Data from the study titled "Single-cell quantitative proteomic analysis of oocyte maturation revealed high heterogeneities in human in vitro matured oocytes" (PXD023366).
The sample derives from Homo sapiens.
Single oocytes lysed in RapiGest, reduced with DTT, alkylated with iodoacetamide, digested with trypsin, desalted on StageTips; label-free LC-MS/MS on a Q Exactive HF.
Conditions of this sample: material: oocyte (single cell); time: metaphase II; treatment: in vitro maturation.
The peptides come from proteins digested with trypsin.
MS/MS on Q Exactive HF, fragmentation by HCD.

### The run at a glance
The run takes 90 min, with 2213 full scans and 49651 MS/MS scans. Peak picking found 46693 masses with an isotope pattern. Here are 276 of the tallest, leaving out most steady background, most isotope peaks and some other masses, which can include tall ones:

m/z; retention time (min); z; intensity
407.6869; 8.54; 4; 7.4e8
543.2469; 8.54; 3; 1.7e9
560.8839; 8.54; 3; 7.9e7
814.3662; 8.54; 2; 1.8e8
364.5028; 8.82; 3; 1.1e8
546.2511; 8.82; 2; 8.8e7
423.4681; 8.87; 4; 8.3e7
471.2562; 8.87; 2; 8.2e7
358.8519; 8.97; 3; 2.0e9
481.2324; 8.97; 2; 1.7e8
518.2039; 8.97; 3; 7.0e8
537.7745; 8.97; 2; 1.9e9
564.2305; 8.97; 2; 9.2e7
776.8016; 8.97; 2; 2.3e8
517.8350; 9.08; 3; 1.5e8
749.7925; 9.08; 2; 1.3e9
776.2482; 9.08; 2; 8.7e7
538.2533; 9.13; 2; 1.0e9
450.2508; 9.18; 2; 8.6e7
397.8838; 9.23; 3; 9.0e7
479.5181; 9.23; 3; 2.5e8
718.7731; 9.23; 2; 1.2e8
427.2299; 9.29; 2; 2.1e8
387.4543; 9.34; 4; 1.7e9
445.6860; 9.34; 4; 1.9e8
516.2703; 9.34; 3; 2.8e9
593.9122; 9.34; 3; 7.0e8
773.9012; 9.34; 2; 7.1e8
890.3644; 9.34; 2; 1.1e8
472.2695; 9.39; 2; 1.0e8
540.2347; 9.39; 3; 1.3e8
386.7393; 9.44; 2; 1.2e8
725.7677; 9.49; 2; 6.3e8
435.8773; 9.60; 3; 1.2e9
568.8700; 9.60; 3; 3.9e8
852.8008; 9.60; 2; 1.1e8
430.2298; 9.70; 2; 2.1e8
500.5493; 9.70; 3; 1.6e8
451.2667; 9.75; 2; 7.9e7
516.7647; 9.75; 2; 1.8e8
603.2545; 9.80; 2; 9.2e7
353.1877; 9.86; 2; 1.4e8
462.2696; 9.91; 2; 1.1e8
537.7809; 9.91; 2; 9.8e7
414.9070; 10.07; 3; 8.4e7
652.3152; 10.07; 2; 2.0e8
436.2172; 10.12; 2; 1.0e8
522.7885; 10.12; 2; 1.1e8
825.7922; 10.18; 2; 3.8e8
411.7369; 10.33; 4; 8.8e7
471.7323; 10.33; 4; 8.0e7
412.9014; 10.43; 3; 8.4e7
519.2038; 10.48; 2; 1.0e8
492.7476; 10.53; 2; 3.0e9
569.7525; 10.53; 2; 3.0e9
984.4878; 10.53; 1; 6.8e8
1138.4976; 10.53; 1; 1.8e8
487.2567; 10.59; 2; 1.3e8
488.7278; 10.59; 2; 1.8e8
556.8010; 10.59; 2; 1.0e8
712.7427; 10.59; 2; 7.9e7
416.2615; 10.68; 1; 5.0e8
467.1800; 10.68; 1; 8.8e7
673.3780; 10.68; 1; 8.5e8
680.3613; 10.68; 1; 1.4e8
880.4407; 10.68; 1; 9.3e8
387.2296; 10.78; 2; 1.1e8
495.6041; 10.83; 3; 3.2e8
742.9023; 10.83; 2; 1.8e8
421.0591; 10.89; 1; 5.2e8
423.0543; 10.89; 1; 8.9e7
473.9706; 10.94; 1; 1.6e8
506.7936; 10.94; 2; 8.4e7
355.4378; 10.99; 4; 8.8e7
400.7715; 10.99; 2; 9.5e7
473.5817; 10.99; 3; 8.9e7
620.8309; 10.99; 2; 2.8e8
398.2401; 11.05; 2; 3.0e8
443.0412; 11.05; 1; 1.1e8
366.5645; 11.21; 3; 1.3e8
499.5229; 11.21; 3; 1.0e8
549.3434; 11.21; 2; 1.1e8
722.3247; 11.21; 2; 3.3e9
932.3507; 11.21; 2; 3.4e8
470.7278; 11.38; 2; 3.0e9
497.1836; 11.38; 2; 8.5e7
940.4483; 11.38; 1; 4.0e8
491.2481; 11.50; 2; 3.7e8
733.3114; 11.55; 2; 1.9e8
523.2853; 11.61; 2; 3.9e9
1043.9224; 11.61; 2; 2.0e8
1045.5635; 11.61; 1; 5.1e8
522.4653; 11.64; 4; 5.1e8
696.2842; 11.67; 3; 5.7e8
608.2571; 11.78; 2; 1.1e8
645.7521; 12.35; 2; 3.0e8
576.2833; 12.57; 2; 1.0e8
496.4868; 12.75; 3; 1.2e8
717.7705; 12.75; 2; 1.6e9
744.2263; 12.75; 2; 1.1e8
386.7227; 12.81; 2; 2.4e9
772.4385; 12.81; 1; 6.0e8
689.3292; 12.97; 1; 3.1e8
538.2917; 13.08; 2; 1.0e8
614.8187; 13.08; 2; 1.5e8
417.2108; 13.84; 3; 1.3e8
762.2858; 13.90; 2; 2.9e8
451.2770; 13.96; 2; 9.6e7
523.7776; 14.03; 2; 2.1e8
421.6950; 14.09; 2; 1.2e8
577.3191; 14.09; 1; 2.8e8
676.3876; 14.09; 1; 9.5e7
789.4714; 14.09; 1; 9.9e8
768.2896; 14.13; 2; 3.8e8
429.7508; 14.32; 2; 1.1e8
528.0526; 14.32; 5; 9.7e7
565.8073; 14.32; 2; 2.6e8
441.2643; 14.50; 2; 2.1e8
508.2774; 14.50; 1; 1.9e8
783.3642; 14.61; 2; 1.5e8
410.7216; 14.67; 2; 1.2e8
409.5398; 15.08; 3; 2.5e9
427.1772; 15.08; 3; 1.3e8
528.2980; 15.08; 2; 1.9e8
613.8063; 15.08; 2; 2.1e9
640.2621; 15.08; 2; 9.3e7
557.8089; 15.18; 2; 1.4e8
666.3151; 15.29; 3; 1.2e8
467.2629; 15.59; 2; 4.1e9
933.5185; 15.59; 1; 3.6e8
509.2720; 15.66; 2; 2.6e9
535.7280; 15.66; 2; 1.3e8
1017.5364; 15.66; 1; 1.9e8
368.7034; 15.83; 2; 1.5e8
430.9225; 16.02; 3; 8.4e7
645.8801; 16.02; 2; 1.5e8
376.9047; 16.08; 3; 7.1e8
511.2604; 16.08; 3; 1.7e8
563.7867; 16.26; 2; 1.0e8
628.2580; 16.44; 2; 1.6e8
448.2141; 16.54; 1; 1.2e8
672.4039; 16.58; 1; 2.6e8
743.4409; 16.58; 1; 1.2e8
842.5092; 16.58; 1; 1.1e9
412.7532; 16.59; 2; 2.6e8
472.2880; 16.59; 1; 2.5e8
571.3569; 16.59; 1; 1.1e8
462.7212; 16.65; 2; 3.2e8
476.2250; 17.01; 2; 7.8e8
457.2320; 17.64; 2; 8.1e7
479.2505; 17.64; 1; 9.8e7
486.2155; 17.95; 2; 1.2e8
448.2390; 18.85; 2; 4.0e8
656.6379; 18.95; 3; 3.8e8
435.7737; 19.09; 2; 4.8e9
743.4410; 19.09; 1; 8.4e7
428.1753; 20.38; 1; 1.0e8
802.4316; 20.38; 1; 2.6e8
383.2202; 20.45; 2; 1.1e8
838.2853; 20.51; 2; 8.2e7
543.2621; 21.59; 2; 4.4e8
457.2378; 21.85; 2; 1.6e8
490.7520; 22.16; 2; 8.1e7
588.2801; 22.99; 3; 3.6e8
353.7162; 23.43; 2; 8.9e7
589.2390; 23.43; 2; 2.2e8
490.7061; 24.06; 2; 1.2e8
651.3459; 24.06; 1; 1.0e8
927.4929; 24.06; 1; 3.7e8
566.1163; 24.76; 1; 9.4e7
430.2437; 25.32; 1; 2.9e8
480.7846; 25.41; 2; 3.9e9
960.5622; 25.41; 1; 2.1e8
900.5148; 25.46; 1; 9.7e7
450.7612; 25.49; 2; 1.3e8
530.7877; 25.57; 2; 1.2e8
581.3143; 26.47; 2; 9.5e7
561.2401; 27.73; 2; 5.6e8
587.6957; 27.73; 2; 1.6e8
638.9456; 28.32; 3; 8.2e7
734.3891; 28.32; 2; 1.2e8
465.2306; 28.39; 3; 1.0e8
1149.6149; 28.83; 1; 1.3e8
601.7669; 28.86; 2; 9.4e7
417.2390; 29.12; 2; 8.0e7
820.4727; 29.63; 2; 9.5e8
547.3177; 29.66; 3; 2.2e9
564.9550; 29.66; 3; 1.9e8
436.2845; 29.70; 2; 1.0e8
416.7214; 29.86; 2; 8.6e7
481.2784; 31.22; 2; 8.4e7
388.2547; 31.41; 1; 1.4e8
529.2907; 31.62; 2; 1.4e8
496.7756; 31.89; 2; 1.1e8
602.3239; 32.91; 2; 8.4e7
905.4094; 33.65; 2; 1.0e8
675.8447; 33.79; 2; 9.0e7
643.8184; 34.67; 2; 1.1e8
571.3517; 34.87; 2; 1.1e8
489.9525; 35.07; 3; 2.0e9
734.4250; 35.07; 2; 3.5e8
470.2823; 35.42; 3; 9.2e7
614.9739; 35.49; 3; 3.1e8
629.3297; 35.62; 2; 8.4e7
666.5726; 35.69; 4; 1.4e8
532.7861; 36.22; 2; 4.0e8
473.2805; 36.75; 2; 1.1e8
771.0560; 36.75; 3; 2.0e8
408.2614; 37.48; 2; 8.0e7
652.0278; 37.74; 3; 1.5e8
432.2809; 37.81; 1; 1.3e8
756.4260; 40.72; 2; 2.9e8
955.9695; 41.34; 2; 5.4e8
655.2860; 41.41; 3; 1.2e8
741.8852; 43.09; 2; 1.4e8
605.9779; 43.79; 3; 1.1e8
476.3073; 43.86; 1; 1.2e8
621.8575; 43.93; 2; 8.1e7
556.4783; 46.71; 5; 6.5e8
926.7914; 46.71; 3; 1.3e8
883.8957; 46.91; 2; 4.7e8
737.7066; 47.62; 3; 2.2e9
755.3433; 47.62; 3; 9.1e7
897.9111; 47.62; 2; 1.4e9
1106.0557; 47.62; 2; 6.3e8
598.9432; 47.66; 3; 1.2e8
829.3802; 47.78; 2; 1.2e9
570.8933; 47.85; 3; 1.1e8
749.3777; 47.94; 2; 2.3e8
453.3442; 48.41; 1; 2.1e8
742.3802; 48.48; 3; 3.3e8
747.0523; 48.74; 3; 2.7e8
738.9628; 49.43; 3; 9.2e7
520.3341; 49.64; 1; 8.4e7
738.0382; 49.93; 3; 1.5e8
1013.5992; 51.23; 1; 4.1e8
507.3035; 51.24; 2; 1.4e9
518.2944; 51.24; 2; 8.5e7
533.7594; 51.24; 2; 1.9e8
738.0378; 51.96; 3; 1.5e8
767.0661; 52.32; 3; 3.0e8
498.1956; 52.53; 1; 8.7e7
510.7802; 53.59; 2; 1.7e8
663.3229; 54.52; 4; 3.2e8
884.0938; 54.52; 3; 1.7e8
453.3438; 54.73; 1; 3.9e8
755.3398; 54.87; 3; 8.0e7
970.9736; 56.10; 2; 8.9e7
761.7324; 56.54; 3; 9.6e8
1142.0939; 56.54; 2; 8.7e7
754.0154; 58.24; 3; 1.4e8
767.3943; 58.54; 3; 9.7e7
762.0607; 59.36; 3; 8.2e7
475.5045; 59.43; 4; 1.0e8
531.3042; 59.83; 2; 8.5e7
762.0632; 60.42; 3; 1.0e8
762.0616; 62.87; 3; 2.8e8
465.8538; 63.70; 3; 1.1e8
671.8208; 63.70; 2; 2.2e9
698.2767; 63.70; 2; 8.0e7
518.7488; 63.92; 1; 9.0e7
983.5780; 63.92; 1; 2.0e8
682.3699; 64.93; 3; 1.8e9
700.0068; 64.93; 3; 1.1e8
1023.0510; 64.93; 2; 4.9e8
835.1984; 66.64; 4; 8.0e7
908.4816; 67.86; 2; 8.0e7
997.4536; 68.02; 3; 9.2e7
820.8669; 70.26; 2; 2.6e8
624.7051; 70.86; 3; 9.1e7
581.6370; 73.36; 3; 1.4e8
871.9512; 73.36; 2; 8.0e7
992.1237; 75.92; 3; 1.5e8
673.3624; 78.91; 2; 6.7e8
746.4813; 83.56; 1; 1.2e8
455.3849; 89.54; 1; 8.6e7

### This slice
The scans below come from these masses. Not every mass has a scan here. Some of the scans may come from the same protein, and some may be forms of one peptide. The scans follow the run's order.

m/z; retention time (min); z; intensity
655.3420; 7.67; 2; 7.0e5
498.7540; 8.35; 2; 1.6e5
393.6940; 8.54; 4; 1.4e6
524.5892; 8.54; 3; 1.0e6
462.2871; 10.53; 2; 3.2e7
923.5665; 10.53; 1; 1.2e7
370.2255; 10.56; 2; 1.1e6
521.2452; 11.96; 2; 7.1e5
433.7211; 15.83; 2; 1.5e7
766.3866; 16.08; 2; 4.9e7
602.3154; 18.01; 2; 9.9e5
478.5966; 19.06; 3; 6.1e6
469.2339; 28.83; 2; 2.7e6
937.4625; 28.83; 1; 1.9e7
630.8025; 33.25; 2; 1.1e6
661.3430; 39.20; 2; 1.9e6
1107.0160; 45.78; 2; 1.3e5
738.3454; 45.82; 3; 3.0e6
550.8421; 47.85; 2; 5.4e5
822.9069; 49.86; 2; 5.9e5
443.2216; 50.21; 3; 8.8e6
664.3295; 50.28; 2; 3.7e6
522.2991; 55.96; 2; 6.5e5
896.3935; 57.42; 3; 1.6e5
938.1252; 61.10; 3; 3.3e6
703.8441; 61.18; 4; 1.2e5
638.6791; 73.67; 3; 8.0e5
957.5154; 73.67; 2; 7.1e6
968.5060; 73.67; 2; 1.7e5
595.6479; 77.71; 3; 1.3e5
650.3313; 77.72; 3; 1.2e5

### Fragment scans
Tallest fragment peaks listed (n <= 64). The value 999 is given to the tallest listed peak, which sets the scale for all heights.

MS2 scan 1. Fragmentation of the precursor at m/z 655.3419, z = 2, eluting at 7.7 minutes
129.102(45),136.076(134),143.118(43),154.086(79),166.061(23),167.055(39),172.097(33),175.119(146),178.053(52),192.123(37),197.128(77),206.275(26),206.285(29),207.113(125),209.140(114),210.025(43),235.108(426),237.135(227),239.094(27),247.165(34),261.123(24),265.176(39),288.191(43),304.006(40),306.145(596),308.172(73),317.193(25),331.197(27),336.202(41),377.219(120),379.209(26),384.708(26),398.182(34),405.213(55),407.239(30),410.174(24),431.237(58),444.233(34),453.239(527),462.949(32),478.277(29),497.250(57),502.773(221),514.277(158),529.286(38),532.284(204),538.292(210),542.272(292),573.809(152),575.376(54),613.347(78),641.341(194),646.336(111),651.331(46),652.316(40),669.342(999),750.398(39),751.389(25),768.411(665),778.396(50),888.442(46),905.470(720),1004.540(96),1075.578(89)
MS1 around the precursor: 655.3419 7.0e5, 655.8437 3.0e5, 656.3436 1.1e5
What each peak is:
136.076 → imm Y
175.119 → y1
207.113 → a2
209.140 → int. VH-CO
235.108 → b2
237.135 → int. VH
306.145 → b3
308.172 → int. AVH
317.193 → y3
336.202 → int. VHV
377.219 → a4
379.209 → int. AAVH
384.708 → y7++
405.213 → b4
407.239 → int. AVHV
431.237 → y4
444.233 → y8-H2O++
453.239 → y8++
497.250 → b9++
502.773 → y9++
514.277 → y5-H2O
529.286 → y10-H2O++
532.284 → y5
538.292 → y10++
542.272 → b5
573.809 → y11++
613.347 → a6
641.341 → b6
646.336 → p-H2O++
651.331 → y6-H2O
652.316 → y6-NH3
669.342 → y6
750.398 → y7-H2O
751.389 → y7-NH3
768.411 → y7
778.396 → b7
888.442 → y8-NH3
905.470 → y8
1004.540 → y9
1075.578 → y10
Call: YAAVHVHTNAAR
Confidence: 0.99
From: Protein phosphatase 1F (PPM1F, P49593)

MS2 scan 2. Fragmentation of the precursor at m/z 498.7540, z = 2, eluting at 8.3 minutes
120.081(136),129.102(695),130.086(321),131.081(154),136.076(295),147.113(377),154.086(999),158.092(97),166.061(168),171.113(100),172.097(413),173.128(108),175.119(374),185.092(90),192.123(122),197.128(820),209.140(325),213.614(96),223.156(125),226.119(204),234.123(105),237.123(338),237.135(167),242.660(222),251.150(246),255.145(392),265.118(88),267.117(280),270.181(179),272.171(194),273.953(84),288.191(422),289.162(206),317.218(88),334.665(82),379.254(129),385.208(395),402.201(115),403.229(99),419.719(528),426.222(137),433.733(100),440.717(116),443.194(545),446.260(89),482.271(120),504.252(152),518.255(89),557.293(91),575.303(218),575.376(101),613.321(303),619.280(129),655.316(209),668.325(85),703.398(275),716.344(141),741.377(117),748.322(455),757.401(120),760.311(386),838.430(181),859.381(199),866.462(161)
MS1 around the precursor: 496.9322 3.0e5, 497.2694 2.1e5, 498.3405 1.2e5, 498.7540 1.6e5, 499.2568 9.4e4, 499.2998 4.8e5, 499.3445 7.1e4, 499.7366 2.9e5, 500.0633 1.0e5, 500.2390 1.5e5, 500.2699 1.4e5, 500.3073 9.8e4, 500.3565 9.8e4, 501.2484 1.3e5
What each peak is:
120.081 → imm F
131.081 → a2
158.092 → y1-NH3
175.119 → y1
255.145 → y2-NH3
272.171 → y2
419.719 → y7++
613.321 → y5
741.377 → y6
838.430 → y7
Call: SAPQGHFPR
Confidence: 0.99
From: NACHT, LRR and PYD domains-containing protein 13 (NLRP13, Q86W25)

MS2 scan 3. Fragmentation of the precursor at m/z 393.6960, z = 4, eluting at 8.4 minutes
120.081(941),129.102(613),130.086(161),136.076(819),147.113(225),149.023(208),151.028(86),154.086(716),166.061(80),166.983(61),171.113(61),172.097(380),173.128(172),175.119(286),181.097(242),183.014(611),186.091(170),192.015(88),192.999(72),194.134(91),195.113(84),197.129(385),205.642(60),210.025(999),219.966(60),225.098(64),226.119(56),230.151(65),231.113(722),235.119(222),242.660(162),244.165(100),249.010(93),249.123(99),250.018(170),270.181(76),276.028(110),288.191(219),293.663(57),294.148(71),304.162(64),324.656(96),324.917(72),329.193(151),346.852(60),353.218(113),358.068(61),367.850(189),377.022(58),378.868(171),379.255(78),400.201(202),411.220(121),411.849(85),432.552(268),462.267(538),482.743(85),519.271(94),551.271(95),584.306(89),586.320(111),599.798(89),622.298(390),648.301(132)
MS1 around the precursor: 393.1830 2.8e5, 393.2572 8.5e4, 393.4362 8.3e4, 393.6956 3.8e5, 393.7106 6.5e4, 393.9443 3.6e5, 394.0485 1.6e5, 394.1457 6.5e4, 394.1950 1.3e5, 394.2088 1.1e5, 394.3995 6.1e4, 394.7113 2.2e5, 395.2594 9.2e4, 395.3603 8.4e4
What each peak is:
120.081 → imm F
129.102 → y1-H2O
130.086 → y1-NH3
147.113 → y1
230.151 → y2-CH4SO
249.123 → a2
294.148 → y2
324.656 → y5++
367.850 → y9+++
400.201 → y10+++
432.552 → y11+++
482.743 → y8++
519.271 → y9-CH4SO++
551.271 → y9++
584.306 → y5-CH4SO
599.798 → y10++
648.301 → y5
Call: EFPPHSTKPQEM(+15.99)K
Confidence: 0.99
From: NACHT, LRR and PYD domains-containing protein 13 (NLRP13, Q86W25)

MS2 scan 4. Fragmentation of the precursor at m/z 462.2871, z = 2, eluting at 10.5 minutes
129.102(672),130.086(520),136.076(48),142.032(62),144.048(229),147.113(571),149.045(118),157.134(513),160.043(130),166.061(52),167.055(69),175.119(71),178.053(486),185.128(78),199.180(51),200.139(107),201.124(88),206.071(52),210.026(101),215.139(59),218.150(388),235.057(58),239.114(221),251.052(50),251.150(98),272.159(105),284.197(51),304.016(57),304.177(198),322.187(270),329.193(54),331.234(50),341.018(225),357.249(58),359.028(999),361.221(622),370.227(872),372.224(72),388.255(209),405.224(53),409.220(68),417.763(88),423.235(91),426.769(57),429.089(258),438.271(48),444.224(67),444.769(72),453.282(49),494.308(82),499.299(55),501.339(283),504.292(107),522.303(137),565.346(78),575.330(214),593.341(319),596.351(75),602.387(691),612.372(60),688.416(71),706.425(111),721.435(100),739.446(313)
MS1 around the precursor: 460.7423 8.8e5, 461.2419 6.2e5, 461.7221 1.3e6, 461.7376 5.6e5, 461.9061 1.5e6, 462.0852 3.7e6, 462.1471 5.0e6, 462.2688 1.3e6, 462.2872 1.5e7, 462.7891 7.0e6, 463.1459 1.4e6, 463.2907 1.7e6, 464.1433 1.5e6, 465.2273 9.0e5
What each peak is:
129.102 → y1-H2O
130.086 → y1-NH3
147.113 → y1
157.134 → a2
185.128 → b2
200.139 → y2-H2O
201.124 → y2-NH3
215.139 → int. TL
218.150 → y2
239.114 → int. HT
251.150 → int. LH
272.159 → int. TLG
284.197 → int. LGL
304.177 → b3-H2O
322.187 → b3
331.234 → y3
361.221 → y7-H2O++
370.227 → y7++
388.255 → y4
405.224 → b4-H2O
409.220 → int. HTLG
417.763 → y8-H2O++
423.235 → b4
426.769 → y8++
453.282 → p-H2O++
501.339 → y5
565.346 → a6
575.330 → b6-H2O
593.341 → b6
602.387 → y6
688.416 → b7-H2O
706.425 → b7
721.435 → y7-H2O
739.446 → y7
Call: ALHTLGLAK
Confidence: 0.99
From: NACHT, LRR and PYD domains-containing protein 13 (NLRP13, Q86W25)

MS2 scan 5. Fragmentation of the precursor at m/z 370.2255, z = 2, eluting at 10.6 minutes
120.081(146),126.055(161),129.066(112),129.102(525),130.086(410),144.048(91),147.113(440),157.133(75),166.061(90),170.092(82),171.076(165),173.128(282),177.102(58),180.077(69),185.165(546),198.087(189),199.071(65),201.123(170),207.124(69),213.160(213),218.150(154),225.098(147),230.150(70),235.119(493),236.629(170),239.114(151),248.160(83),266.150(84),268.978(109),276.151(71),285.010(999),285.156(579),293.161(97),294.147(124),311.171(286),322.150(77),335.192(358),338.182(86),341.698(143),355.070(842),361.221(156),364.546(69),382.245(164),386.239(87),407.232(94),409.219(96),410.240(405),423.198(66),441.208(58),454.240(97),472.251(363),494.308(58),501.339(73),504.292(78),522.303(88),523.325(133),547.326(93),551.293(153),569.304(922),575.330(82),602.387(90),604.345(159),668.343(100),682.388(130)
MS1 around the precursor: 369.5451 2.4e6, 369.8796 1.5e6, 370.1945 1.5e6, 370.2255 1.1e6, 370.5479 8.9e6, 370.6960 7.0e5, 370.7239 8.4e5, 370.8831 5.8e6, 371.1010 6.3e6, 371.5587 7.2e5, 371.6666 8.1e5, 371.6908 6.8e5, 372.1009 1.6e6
Relative to scan 4, this peptide measures about 184.12 Da lighter. Shared peaks include scan 4's y1, y2, y5 and y6. Moved by the same mass: scan 4's b4 to 239.114 (b2 here), b6 to 409.219 (b4 here), b7 to 522.303 (b5 here).
What each peak is:
129.102 → y1-H2O
130.086 → y1-NH3
147.113 → y1
201.123 → y2-NH3
218.150 → y2
239.114 → b2
361.221 → p-H2O++
409.219 → b4
494.308 → a5
501.339 → y5
504.292 → b5-H2O
522.303 → b5
575.330 → b6-H2O
602.387 → y6
Call: HTLGLAK
Confidence: 0.99
From: NACHT, LRR and PYD domains-containing protein 13 (NLRP13, Q86W25)

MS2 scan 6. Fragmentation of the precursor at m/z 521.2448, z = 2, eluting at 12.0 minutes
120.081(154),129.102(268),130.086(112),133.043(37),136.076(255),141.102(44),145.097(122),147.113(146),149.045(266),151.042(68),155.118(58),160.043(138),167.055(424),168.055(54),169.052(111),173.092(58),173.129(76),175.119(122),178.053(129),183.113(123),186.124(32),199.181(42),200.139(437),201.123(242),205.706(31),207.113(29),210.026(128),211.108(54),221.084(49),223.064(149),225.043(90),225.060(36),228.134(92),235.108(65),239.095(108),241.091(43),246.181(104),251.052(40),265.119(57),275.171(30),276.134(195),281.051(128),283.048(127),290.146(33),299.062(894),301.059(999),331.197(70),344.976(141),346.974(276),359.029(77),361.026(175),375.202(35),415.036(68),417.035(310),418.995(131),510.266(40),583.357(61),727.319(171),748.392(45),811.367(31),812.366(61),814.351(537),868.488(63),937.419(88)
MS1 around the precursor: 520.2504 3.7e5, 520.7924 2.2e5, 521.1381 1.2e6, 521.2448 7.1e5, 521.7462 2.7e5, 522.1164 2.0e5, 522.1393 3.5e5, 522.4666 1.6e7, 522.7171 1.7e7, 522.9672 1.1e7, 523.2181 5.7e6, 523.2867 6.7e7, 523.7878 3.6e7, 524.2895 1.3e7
What each peak is:
120.081 → imm F
133.043 → imm C(cam)
175.119 → y1
200.139 → a2
211.108 → b2-NH3
228.134 → b2
510.266 → y4
727.319 → y6
814.351 → y7
Call: NLSGC(+57.02)SFTR
Confidence: 0.70
From: NACHT, LRR and PYD domains-containing protein 13 (NLRP13, Q86W25), if the peptide is right

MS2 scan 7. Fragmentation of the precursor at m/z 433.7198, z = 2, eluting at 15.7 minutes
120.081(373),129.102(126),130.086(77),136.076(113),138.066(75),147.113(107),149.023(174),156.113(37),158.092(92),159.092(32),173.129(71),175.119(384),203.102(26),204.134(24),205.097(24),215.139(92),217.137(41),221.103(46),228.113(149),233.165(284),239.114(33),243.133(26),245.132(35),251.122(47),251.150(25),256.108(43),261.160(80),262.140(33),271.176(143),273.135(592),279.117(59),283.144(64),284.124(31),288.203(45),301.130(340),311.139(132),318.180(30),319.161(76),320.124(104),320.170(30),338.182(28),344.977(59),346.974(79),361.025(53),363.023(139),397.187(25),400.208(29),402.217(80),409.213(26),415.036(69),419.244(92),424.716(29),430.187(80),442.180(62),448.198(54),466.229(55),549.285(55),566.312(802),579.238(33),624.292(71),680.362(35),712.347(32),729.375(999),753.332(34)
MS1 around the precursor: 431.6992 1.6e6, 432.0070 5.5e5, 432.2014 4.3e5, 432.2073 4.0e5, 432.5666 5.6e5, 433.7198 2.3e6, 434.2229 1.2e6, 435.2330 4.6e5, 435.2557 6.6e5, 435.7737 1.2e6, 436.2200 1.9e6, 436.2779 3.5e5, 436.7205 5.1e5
What each peak is:
158.092 → y1-NH3
175.119 → y1
271.176 → y2-NH3
288.203 → y2
402.217 → y3-NH3
419.244 → y3
424.716 → p-H2O++
430.187 → b4-H2O
448.198 → b4
579.238 → b5
Call: RM(+15.99)SGMIR
Confidence: 0.90
From: mRNA export factor GLE1 (GLE1, Q53GS7)

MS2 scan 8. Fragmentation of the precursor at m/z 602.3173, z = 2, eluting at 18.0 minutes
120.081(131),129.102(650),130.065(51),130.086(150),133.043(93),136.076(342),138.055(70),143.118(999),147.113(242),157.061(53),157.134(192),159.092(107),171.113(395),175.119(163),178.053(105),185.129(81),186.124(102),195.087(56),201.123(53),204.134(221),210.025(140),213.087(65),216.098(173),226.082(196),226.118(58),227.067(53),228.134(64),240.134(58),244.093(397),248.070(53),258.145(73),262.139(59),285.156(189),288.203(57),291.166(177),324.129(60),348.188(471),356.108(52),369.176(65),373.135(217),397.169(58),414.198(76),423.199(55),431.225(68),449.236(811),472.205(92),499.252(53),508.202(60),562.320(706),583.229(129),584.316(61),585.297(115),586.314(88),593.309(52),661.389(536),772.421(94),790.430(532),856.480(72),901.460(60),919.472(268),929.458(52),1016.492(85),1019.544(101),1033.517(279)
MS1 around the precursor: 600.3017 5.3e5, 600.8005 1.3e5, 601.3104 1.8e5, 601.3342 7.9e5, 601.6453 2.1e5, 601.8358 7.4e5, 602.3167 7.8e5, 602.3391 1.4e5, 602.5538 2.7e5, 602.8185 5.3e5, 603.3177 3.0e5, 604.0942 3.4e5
What each peak is:
129.102 → y1-H2O
130.086 → y1-NH3
143.118 → a2
147.113 → y1
171.113 → b2
186.124 → y2-H2O
204.134 → y2
216.098 → int. NE-CO
226.082 → int. NE-H2O
228.134 → int. LN
244.093 → int. NE
285.156 → b3
291.166 → y3
348.188 → y4
373.135 → int. NEE
397.169 → b4-NH3
414.198 → b4
431.225 → y5-H2O
449.236 → y5
472.205 → int. NEEV
562.320 → y6
593.309 → p-H2O++
661.389 → y7
772.421 → y8-H2O
790.430 → y8
901.460 → y9-H2O
919.472 → y9
1016.492 → y10-NH3
1033.517 → y10
Call: GLNEEVITGSGK
Confidence: 0.99
From: Probable ATP-dependent RNA helicase DDX4 (DDX4, Q9NQI0)

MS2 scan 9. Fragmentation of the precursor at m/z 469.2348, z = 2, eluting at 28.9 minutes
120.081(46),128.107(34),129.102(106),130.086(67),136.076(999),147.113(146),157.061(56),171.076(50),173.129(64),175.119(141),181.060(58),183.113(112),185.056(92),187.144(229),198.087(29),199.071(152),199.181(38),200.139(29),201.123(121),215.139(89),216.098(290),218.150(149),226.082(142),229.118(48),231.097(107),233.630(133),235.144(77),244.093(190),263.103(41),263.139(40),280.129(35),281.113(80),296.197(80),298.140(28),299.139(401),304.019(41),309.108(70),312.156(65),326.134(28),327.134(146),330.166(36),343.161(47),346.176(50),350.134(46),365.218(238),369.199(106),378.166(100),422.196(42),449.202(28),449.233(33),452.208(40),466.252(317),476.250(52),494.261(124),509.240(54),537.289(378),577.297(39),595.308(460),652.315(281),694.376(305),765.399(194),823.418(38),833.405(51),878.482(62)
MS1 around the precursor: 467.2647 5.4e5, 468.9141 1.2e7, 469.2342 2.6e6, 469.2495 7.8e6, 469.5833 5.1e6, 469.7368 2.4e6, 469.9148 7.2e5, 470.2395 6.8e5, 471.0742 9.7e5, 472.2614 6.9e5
What each peak is:
129.102 → y1-H2O
130.086 → y1-NH3
147.113 → y1
216.098 → a2
226.082 → b2-H2O
244.093 → b2
280.129 → y2-H2O
281.113 → y2-NH3
298.140 → y2
326.134 → b3-NH3
343.161 → b3
350.134 → int. TPE(+21.98)
378.166 → y3-NH3
449.202 → int. VTPE(+21.98)
577.297 → y5-H2O
595.308 → y5
694.376 → y6
823.418 → y7
Call: NEVVTPEK plus a sodium ion in place of a proton (+21.982 Da), site not determined
Confidence: 0.90
From: BRCA1-associated RING domain protein 1 (BARD1, Q99728)

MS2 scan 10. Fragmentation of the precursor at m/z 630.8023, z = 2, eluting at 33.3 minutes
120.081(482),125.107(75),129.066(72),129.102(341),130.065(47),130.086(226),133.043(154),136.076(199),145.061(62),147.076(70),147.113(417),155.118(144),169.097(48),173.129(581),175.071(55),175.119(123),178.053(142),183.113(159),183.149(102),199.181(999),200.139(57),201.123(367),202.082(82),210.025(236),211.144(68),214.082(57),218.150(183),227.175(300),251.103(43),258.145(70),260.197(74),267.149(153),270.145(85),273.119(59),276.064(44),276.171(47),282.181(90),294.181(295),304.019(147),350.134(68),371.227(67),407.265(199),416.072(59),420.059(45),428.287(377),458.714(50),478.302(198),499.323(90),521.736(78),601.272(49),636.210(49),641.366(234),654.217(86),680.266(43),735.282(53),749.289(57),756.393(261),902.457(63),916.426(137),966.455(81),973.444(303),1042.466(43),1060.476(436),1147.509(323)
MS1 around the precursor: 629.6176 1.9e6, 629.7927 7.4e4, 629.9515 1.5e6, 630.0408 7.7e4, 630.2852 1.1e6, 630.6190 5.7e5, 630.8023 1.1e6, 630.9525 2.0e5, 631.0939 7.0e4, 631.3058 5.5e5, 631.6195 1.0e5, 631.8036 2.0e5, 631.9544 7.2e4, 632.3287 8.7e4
What each peak is:
120.081 → imm F
129.102 → y1-H2O
130.086 → y1-NH3
133.043 → imm C(cam)
136.076 → imm Y
145.061 → int. SG
147.076 → int. SS-CO
147.113 → y1
173.129 → a2
175.071 → int. SS
183.113 → b2-H2O
201.123 → b2
270.145 → b3-H2O
276.064 → int. C(+57.02)D
276.171 → y2-H2O
294.181 → y2
350.134 → int. DYA
407.265 → y3
458.714 → y7++
478.302 → y4
521.736 → y9-H2O++
641.366 → y5
756.393 → y6
916.426 → y7
973.444 → y8
1042.466 → y9-H2O
1060.476 → y9
1147.509 → y10
Call: LSSGC(+57.02)DYALFK
Confidence: 0.99
From: Eukaryotic translation initiation factor 4E type 1B (EIF4E1B, A6NMX2)

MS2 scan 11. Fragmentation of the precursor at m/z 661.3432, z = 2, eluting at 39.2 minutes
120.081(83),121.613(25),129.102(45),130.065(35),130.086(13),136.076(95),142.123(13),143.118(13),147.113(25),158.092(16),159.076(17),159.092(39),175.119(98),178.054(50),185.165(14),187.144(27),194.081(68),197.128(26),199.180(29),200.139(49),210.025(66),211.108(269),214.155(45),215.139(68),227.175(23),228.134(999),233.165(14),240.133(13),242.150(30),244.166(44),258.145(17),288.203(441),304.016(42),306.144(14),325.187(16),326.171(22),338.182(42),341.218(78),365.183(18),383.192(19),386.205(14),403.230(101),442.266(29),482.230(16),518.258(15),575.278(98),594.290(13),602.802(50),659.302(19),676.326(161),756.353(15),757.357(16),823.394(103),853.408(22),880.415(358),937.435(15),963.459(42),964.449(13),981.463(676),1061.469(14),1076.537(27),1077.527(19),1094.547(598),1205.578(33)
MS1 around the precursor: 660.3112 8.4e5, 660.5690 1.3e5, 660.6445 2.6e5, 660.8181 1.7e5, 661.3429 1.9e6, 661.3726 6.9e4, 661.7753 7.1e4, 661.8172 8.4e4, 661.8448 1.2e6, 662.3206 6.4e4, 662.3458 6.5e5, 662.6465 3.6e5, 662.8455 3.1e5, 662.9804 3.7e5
What each peak is:
120.081 → imm F
158.092 → y1-NH3
159.076 → int. TG
175.119 → y1
187.144 → int. IT-CO
197.128 → int. IT-H2O
200.139 → a2
211.108 → b2-NH3
214.155 → int. QI-CO
215.139 → int. IT
228.134 → b2
242.150 → int. QI
288.203 → y2
306.144 → int. TGF
341.218 → b3
386.205 → y3-NH3
403.230 → y3
442.266 → b4
482.230 → y9-H2O++
518.258 → y4
575.278 → y5
602.802 → y11-H2O++
659.302 → y6-NH3
676.326 → y6
823.394 → y7
880.415 → y8
963.459 → y9-H2O
981.463 → y9
1076.537 → y10-H2O
1077.527 → y10-NH3
1094.547 → y10
1205.578 → y11-NH3
Call: VQITGFTGDDLR
Confidence: 0.99
From: NACHT, LRR and PYD domains-containing protein 13 (NLRP13, Q86W25)

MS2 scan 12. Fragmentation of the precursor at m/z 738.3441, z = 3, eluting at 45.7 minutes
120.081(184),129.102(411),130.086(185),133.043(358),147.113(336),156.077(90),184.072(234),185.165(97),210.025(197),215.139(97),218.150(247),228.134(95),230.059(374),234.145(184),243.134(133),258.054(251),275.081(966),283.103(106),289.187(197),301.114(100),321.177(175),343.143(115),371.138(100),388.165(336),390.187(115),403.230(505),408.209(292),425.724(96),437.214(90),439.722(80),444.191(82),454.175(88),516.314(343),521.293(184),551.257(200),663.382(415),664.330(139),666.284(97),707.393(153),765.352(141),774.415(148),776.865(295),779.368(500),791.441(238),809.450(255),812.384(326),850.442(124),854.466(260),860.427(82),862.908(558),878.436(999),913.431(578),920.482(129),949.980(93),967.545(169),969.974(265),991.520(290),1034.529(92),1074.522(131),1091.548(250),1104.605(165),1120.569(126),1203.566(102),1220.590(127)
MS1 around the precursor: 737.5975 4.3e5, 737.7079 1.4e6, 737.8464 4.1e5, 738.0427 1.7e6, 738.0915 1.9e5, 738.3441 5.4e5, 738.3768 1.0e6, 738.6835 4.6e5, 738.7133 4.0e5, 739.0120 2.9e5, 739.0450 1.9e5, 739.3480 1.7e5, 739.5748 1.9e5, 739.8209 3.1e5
What each peak is:
120.081 → imm F
129.102 → y1-H2O
130.086 → y1-NH3
133.043 → a1
147.113 → y1
215.139 → int. LT
228.134 → int. NL
234.145 → y2
258.054 → b2-NH3
275.081 → b2
321.177 → y3
371.138 → b3-NH3
388.165 → b3
408.209 → y4
521.293 → y5
707.393 → y7
776.865 → y13++
812.384 → y14++
854.466 → y8
862.908 → y15++
913.431 → y16++
967.545 → y9
969.974 → y17++
1104.605 → y10
Call: C(+57.02)NLTTAC(+57.02)C(+57.02)QHLFSVLSSSK
Confidence: 0.99
From: NACHT, LRR and PYD domains-containing protein 13 (NLRP13, Q86W25)
Probable second peptide in the scan: LGEHNIDVLEGNEQFINAAK (3+), giving y2 218.150, y3 289.187, y4 403.230, b4 437.214, y5 516.314, b5 551.257, y6 663.382, b7 779.368, y7 791.441, b8 878.436, y8 920.482, b9 991.520, y9 1034.529, y10 1091.548, b10 1120.569, y11 1220.590

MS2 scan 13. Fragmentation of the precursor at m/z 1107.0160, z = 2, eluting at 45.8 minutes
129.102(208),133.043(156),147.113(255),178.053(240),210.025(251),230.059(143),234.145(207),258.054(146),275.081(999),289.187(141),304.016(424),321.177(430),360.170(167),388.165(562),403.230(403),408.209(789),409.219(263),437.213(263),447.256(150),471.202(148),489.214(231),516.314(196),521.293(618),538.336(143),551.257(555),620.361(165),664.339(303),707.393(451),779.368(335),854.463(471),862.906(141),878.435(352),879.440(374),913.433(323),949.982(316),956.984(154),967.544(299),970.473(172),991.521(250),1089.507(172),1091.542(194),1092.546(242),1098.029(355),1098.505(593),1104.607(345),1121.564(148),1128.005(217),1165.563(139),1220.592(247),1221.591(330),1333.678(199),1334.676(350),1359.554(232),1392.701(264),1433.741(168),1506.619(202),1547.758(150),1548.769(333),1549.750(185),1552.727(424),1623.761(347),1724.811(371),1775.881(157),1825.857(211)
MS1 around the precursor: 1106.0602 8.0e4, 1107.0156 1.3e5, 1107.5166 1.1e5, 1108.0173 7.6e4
Same neutral mass as scan 12, in a different charge state and at about the same time. Shared peaks include that scan's y4, y5, y7, y8, y9, y10, y15++ and y16++.
What each peak is:
129.102 → y1-H2O
133.043 → a1
147.113 → y1
234.145 → y2
258.054 → b2-NH3
275.081 → b2
321.177 → y3
360.170 → a3
388.165 → b3
408.209 → y4
471.202 → b4-H2O
489.214 → b4
521.293 → y5
620.361 → y6
707.393 → y7
854.463 → y8
862.906 → y15++
913.433 → y16++
967.544 → y9
1098.505 → p-NH3++
1104.607 → y10
1359.554 → b11
1392.701 → y12
1506.619 → b12
1552.727 → y13
1623.761 → y14
1724.811 → y15
1825.857 → y16
Call: C(+57.02)NLTTAC(+57.02)C(+57.02)QHLFSVLSSSK
Confidence: 0.99
From: NACHT, LRR and PYD domains-containing protein 13 (NLRP13, Q86W25)
Probable second peptide in the scan: LGEHNIDVLEGNEQFINAAK (2+), giving y3 289.187, y4 403.230, b4 437.213, y5 516.314, b5 551.257, b6 664.339, b7 779.368, b8 878.435, b9 991.521, y10 1091.542, y11 1220.592, y12 1333.678

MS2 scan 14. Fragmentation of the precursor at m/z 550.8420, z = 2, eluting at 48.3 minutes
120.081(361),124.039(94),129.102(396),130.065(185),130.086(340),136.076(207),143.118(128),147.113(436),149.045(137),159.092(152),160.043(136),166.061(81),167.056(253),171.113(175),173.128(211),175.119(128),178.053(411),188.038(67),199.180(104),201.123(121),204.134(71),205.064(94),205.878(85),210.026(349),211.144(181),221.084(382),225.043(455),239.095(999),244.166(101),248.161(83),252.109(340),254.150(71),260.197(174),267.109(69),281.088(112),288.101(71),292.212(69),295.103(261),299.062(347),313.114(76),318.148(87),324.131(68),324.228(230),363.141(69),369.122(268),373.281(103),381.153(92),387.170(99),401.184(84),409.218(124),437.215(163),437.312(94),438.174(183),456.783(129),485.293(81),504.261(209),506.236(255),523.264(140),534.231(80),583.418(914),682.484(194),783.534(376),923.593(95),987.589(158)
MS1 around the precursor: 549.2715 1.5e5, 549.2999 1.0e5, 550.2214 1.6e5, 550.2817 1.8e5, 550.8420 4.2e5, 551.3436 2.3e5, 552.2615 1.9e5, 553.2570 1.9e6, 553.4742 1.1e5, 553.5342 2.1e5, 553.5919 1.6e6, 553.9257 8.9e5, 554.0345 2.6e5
What each peak is:
129.102 → y1-H2O
130.086 → y1-NH3
143.118 → a2
147.113 → y1
171.113 → b2
254.150 → b3-CH4SO
260.197 → y2
292.212 → y5++
318.148 → b3
324.228 → int. PLI
373.281 → y3
401.184 → b4-H2O
437.312 → int. PLIL
456.783 → y8-H2O++
485.293 → y9-H2O++
583.418 → y5
682.484 → y6
783.534 → y7
923.593 → y9-CH4SO
987.589 → y9
Call: LGM(+15.99)TVPLILK
Confidence: 0.99
From: NACHT, LRR and PYD domains-containing protein 13 (NLRP13, Q86W25)

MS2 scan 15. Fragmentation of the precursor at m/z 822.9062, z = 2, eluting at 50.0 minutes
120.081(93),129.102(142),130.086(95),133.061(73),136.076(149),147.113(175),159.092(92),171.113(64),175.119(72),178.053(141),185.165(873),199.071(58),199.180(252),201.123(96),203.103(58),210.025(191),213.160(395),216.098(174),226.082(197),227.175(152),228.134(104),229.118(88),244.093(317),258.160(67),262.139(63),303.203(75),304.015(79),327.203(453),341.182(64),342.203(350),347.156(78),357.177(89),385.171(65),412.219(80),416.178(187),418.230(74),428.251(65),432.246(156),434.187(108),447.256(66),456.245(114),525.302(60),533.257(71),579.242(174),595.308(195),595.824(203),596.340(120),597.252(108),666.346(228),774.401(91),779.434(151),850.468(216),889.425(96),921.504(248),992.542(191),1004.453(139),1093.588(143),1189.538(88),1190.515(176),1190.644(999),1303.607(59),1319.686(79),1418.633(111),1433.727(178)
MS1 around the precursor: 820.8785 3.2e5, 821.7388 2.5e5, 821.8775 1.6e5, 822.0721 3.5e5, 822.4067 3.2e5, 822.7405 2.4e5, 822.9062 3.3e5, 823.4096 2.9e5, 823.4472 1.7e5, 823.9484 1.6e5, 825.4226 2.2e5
What each peak is:
129.102 → y1-H2O
130.086 → y1-NH3
147.113 → y1
199.180 → a2
227.175 → b2
303.203 → y3
342.203 → b3
418.230 → y4
533.257 → y5
774.401 → y7
889.425 → y8
1004.453 → y9
1190.515 → y11
1303.607 → y12
1418.633 → y13
Call: ILDLGEN(+0.98)DLQDDGVK
Confidence: 0.99
From: NACHT, LRR and PYD domains-containing protein 13 (NLRP13, Q86W25)

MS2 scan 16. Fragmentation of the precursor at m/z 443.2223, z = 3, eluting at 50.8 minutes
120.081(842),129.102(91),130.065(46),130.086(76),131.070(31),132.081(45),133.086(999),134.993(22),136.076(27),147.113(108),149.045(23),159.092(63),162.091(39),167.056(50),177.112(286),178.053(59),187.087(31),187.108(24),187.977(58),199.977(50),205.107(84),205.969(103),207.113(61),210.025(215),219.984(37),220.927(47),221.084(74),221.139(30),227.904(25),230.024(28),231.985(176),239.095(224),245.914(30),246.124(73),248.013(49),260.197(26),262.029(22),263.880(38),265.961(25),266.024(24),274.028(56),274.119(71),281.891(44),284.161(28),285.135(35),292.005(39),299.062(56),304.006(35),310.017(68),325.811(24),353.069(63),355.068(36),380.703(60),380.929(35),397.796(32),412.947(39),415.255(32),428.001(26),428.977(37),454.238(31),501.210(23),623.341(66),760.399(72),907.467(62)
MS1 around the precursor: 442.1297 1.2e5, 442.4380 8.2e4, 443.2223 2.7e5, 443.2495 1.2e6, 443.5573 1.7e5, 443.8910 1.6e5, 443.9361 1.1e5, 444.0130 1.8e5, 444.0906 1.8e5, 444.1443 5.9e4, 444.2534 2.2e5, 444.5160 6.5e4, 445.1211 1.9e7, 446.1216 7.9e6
What each peak is:
120.081 → imm F
129.102 → y1-H2O
130.086 → y1-NH3
147.113 → y1
159.092 → imm W
207.113 → a2
260.197 → y2
380.703 → y6++
454.238 → y7++
501.210 → int. FHSE
623.341 → y5
760.399 → y6
907.467 → y7
Call: FSWFHSEFLK
Confidence: 0.99
From: KH domain-containing protein 3 (KHDC3L, Q587J8)

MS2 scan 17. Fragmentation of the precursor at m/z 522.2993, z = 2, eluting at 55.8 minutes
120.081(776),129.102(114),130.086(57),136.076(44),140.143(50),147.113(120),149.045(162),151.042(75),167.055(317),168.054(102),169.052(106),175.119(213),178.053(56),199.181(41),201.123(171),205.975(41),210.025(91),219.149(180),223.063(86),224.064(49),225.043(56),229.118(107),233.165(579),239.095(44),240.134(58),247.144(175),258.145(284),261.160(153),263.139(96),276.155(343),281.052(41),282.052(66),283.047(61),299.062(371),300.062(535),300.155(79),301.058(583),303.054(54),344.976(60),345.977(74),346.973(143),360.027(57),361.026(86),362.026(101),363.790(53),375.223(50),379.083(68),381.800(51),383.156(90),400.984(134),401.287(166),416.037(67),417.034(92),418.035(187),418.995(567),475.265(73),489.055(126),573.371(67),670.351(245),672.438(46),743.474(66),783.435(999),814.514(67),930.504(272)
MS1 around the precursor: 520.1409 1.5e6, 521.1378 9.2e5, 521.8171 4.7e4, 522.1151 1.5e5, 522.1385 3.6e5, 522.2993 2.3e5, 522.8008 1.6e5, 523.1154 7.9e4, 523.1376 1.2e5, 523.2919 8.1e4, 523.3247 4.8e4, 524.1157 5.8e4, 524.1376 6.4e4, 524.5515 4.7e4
What each peak is:
120.081 → imm F
129.102 → y1-H2O
130.086 → y1-NH3
147.113 → y1
233.165 → a2
261.160 → b2
783.435 → b7
930.504 → y8
Call: IFTNIPPNK
Confidence: 0.40
From: rRNA N(6)-adenosine-methyltransferase ZCCHC4 (ZCCHC4, Q9H5U6), if the peptide is right

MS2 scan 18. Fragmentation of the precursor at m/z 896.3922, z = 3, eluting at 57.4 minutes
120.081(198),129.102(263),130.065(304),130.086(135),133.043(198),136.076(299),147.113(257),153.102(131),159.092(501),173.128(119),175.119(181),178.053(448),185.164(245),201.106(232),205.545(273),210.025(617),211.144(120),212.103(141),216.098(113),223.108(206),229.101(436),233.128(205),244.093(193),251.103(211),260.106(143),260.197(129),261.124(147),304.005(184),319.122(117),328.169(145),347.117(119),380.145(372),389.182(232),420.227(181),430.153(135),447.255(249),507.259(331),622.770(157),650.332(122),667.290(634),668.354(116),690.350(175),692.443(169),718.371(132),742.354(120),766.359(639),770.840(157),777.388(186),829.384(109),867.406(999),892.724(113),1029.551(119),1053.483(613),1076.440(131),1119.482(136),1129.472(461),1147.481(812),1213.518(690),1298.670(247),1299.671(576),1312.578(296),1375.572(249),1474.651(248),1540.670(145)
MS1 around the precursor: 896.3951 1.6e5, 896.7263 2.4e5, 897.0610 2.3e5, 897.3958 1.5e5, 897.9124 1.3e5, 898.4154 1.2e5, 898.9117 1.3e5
What each peak is:
120.081 → imm F
129.102 → y1-H2O
130.086 → y1-NH3
133.043 → imm C(cam)
147.113 → y1
159.092 → imm W
201.106 → int. PM-CO
216.098 → a2
229.101 → int. PM
244.093 → b2
260.106 → int. VC(+57.02)
260.197 → y2
319.122 → int. C(+57.02)W-CO
328.169 → int. PMV
347.117 → int. C(+57.02)W
420.227 → y3
507.259 → y4
622.770 → b11++
667.290 → y5
742.354 → b6
766.359 → y6
770.840 → y12++
829.384 → b7
867.406 → y7
1053.483 → y8
1076.440 → b9
1119.482 → a10
1129.472 → b10-H2O
1147.481 → b10
1213.518 → y9
1312.578 → y10
1375.572 → b12
1474.651 → b13
1540.670 → y12
Call: NETLFHSC(+57.02)SAPMVC(+57.02)WTVC(+57.02)SC(+57.02)LK
Confidence: 0.99
From: NACHT, LRR and PYD domains-containing protein 13 (NLRP13, Q86W25)

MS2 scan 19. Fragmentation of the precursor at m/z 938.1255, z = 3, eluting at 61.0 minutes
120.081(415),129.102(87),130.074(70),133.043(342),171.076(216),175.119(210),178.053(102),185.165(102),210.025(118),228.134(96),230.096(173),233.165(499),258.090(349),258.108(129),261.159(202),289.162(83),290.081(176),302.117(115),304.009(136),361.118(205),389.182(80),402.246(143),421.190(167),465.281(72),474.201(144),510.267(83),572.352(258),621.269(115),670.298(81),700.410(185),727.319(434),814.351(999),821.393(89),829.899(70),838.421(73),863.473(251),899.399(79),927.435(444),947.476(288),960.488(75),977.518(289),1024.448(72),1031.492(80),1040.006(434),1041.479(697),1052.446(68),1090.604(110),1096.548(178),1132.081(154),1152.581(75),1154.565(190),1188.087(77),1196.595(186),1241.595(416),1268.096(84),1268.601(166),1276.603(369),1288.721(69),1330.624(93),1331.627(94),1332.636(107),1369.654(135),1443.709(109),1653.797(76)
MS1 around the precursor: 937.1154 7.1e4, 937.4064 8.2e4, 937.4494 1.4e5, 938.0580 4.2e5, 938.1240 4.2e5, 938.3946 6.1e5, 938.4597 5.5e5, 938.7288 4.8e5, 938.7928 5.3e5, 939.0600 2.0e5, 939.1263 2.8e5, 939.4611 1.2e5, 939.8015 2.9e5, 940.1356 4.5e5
What each peak is:
120.081 → imm F
130.074 → y2-NH3++
133.043 → imm C(cam)
175.119 → y1
228.134 → int. NL
233.165 → a2
261.159 → b2
290.081 → int. C(+57.02)E
361.118 → int. C(+57.02)EA
421.190 → b3
474.201 → int. LC(+57.02)EA
510.267 → y4
621.269 → b5
670.298 → y5
727.319 → y6
814.351 → y7
821.393 → b15-NH3++
829.899 → b15++
927.435 → y8
947.476 → b8
1024.448 → y9-NH3
1031.492 → y19-NH3++
1040.006 → y19++
1041.479 → y9
1096.548 → y20++
1154.565 → y10
1196.595 → y22++
1241.595 → y11
1268.096 → y23-NH3++
1268.601 → y23-NH3++ isotope
1276.603 → y23++
1330.624 → b12
1331.627 → b12 isotope
1332.636 → b12 2nd isotope
1369.654 → y12
1443.709 → b13
1653.797 → y15
Call: FLC(+57.02)EALGRPDGNLQSLNLSGC(+57.02)SFTR
Confidence: 0.99
From: NACHT, LRR and PYD domains-containing protein 13 (NLRP13, Q86W25)

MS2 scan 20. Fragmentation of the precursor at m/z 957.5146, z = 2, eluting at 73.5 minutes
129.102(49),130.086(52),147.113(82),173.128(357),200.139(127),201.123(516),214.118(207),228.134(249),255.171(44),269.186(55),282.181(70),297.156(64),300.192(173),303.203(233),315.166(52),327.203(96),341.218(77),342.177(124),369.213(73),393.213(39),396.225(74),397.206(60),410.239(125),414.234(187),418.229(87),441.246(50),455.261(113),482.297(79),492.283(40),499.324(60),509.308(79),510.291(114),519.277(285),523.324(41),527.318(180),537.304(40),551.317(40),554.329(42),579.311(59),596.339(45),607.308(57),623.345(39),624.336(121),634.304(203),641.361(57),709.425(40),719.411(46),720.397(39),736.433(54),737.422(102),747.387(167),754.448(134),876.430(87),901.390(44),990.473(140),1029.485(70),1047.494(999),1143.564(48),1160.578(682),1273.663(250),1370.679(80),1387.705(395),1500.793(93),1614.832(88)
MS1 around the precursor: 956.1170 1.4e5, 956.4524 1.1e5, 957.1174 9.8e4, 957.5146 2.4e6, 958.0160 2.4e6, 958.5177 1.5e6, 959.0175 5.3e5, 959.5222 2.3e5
What each peak is:
129.102 → y1-H2O
130.086 → y1-NH3
147.113 → y1
173.128 → a2
200.139 → int. NL-CO
201.123 → b2
214.118 → int. VN
228.134 → int. NL
282.181 → b3-H2O
300.192 → b3
303.203 → y3
327.203 → int. LVN
341.218 → int. LNL
342.177 → int. NLN
396.225 → b4-H2O
397.206 → b4-NH3
414.234 → b4
418.229 → y4
441.246 → int. VNLN
455.261 → int. NLNL
499.324 → a5
509.308 → b5-H2O
510.291 → b5-NH3
519.277 → y5
527.318 → b5
623.345 → b6-H2O
624.336 → b6-NH3
634.304 → y6
641.361 → b6
736.433 → b7-H2O
737.422 → b7-NH3
747.387 → y7
754.448 → b7
876.430 → y8
990.473 → y9
1029.485 → y10-H2O
1047.494 → y10
1160.578 → y11
1273.663 → y12
1370.679 → y13-NH3
1387.705 → y13
1500.793 → y14
1614.832 → y15
Call: SLVNLNLLGNELDTDGVK
Confidence: 0.99
From: NACHT, LRR and PYD domains-containing protein 13 (NLRP13, Q86W25)

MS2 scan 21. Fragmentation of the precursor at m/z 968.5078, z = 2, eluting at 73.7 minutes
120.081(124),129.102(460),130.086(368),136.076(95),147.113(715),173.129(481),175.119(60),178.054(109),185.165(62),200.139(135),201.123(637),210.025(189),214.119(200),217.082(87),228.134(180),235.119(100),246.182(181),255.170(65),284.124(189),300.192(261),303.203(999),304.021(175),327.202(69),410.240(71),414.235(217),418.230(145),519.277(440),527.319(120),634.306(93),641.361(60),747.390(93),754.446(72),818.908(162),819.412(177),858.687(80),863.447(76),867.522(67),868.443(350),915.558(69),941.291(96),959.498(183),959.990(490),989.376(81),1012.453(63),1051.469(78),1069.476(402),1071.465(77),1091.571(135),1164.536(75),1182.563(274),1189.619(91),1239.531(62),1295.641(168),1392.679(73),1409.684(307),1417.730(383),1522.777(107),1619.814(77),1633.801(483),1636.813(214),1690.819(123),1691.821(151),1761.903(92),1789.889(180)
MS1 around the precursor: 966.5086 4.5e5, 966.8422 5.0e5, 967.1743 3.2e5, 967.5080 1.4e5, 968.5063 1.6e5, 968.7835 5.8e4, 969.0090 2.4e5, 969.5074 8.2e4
Compared with scan 20, this peptide measures about 21.99 Da heavier. The peaks in common include scan 20's b6, b7, y1, y3, y4, y5, y6 and y7. Moved by the same mass: scan 20's y9 to 1012.453, y10 to 1069.476, y11 to 1182.563, y12 to 1295.641, y13 to 1409.684.
What each peak is:
129.102 → y1-H2O
130.086 → y1-NH3
147.113 → y1
173.129 → a2
200.139 → int. NL-CO
201.123 → b2
214.119 → int. VN
217.082 → int. DT
228.134 → int. NL
246.182 → y2
300.192 → b3
303.203 → y3
327.202 → int. LVN
414.235 → b4
418.230 → y4
519.277 → y5
527.319 → b5
634.306 → y6
641.361 → b6
747.390 → y7
754.446 → b7
818.908 → y15++
819.412 → y15++ isotope
867.522 → b8
868.443 → y16++
959.498 → p-H2O++
959.990 → p-NH3++
1012.453 → y9
1051.469 → y10-H2O
1069.476 → y10
1182.563 → y11
1189.619 → b11
1295.641 → y12
1409.684 → y13
1417.730 → b13
1522.777 → y14
1633.801 → b15
1636.813 → y15
1690.819 → b16
1691.821 → b16 isotope
1761.903 → a17
1789.889 → b17
Call: SLVNLNLLGNELDTDGVK and a sodium ion in place of a proton (+21.982 Da), position not fixed by the fragments
Confidence: 0.90
From: NACHT, LRR and PYD domains-containing protein 13 (NLRP13, Q86W25)

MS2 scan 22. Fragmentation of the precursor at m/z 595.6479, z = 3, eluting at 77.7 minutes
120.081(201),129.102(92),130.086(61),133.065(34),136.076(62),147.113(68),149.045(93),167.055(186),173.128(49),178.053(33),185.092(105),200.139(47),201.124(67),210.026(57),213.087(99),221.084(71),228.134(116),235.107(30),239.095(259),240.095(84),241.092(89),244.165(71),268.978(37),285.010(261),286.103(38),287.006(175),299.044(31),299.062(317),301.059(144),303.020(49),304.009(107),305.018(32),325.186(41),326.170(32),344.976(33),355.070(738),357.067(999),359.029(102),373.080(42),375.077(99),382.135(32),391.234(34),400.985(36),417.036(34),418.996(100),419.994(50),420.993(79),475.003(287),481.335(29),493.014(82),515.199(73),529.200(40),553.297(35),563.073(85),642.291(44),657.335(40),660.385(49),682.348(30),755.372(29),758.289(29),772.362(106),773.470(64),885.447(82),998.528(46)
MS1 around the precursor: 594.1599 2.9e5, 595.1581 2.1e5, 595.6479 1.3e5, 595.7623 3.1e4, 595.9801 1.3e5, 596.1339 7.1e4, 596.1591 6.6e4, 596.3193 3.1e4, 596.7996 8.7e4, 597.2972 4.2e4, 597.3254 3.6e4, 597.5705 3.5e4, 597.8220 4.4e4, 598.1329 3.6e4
What each peak is:
120.081 → imm F
129.102 → y1-H2O
130.086 → y1-NH3
147.113 → y1
185.092 → a2
213.087 → b2
244.165 → y2
326.170 → b3
391.234 → y3
553.297 → b5
657.335 → y5
772.362 → y6
885.447 → y7
998.528 → y8
Call: DPLNLSFLLDEHFPK
Confidence: 0.90
From: NACHT, LRR and PYD domains-containing protein 13 (NLRP13, Q86W25)

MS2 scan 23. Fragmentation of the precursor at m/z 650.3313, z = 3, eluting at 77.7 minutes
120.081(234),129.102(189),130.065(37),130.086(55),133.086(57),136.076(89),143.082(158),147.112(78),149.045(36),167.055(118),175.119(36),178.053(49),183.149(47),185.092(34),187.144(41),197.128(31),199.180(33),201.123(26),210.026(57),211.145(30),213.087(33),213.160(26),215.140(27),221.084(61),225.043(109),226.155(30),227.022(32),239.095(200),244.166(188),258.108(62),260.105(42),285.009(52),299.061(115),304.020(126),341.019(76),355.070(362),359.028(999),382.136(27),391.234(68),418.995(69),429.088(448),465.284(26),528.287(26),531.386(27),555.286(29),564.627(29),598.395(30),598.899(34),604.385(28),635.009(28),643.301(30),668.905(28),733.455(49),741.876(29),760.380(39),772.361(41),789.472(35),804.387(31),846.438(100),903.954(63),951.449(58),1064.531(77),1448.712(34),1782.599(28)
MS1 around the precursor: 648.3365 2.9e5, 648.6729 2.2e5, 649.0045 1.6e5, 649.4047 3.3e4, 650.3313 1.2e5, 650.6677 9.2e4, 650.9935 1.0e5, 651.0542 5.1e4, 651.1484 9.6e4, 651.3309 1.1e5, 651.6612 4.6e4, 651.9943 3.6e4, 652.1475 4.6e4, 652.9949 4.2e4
What each peak is: no ion series assigned
Call: unassigned

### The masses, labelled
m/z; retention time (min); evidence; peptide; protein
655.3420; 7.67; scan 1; YAAVHVHTNAAR; PPM1F
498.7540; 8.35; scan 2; SAPQGHFPR; NLRP13
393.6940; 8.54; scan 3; EFPPHSTKPQEM(+15.99)K; NLRP13
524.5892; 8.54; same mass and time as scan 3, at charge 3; EFPPHSTKPQEM(+15.99)K; NLRP13
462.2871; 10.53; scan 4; ALHTLGLAK; NLRP13
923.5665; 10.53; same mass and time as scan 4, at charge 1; ALHTLGLAK; NLRP13
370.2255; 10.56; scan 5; HTLGLAK; NLRP13
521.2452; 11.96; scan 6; NLSGC(+57.02)SFTR (uncertain); NLRP13, if the peptide is right
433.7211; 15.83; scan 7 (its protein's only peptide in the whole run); RM(+15.99)SGMIR; GLE1 (rests on one peptide)
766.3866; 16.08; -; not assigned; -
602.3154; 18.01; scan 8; GLNEEVITGSGK; DDX4
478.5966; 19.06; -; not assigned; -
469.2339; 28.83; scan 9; NEVVTPEK plus a sodium ion in place of a proton (+21.982 Da), site not determined; BARD1
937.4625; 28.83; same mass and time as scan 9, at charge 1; NEVVTPEK plus a sodium ion in place of a proton (+21.982 Da), site not determined; BARD1
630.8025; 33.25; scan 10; LSSGC(+57.02)DYALFK; EIF4E1B
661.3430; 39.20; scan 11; VQITGFTGDDLR; NLRP13
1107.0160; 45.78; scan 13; C(+57.02)NLTTAC(+57.02)C(+57.02)QHLFSVLSSSK; NLRP13
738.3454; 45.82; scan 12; C(+57.02)NLTTAC(+57.02)C(+57.02)QHLFSVLSSSK; NLRP13
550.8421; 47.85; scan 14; LGM(+15.99)TVPLILK; NLRP13
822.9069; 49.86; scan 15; ILDLGEN(+0.98)DLQDDGVK; NLRP13
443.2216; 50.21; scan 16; FSWFHSEFLK; KHDC3L
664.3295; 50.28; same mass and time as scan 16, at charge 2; FSWFHSEFLK; KHDC3L
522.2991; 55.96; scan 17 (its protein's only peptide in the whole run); IFTNIPPNK (only a guess); ZCCHC4, if the peptide is right (rests on one peptide)
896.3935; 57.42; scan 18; NETLFHSC(+57.02)SAPMVC(+57.02)WTVC(+57.02)SC(+57.02)LK; NLRP13
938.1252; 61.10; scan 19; FLC(+57.02)EALGRPDGNLQSLNLSGC(+57.02)SFTR; NLRP13
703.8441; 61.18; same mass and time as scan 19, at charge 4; FLC(+57.02)EALGRPDGNLQSLNLSGC(+57.02)SFTR; NLRP13
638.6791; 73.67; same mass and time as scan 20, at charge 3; SLVNLNLLGNELDTDGVK; NLRP13
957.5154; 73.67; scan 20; SLVNLNLLGNELDTDGVK; NLRP13
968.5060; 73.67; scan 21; SLVNLNLLGNELDTDGVK, carrying a sodium ion in place of a proton (+21.982 Da) at an undetermined site; NLRP13
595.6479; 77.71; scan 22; DPLNLSFLLDEHFPK; NLRP13
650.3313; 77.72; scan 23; not assigned; -

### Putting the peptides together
- Scans 2, 3, 4, 5, 11, 12, 13, 14, 15, 18, 19, 20, 21 and 22: 12 peptides of NACHT, LRR and PYD domains-containing protein 13 (NLRP13, Q86W25). These scans cover residues 46-54, 64-78, 381-392, 415-436, 555-567, 794-803, 914-938, 956-970 and 981-1026 of its 1043 residues. Scan 6 may belong here too.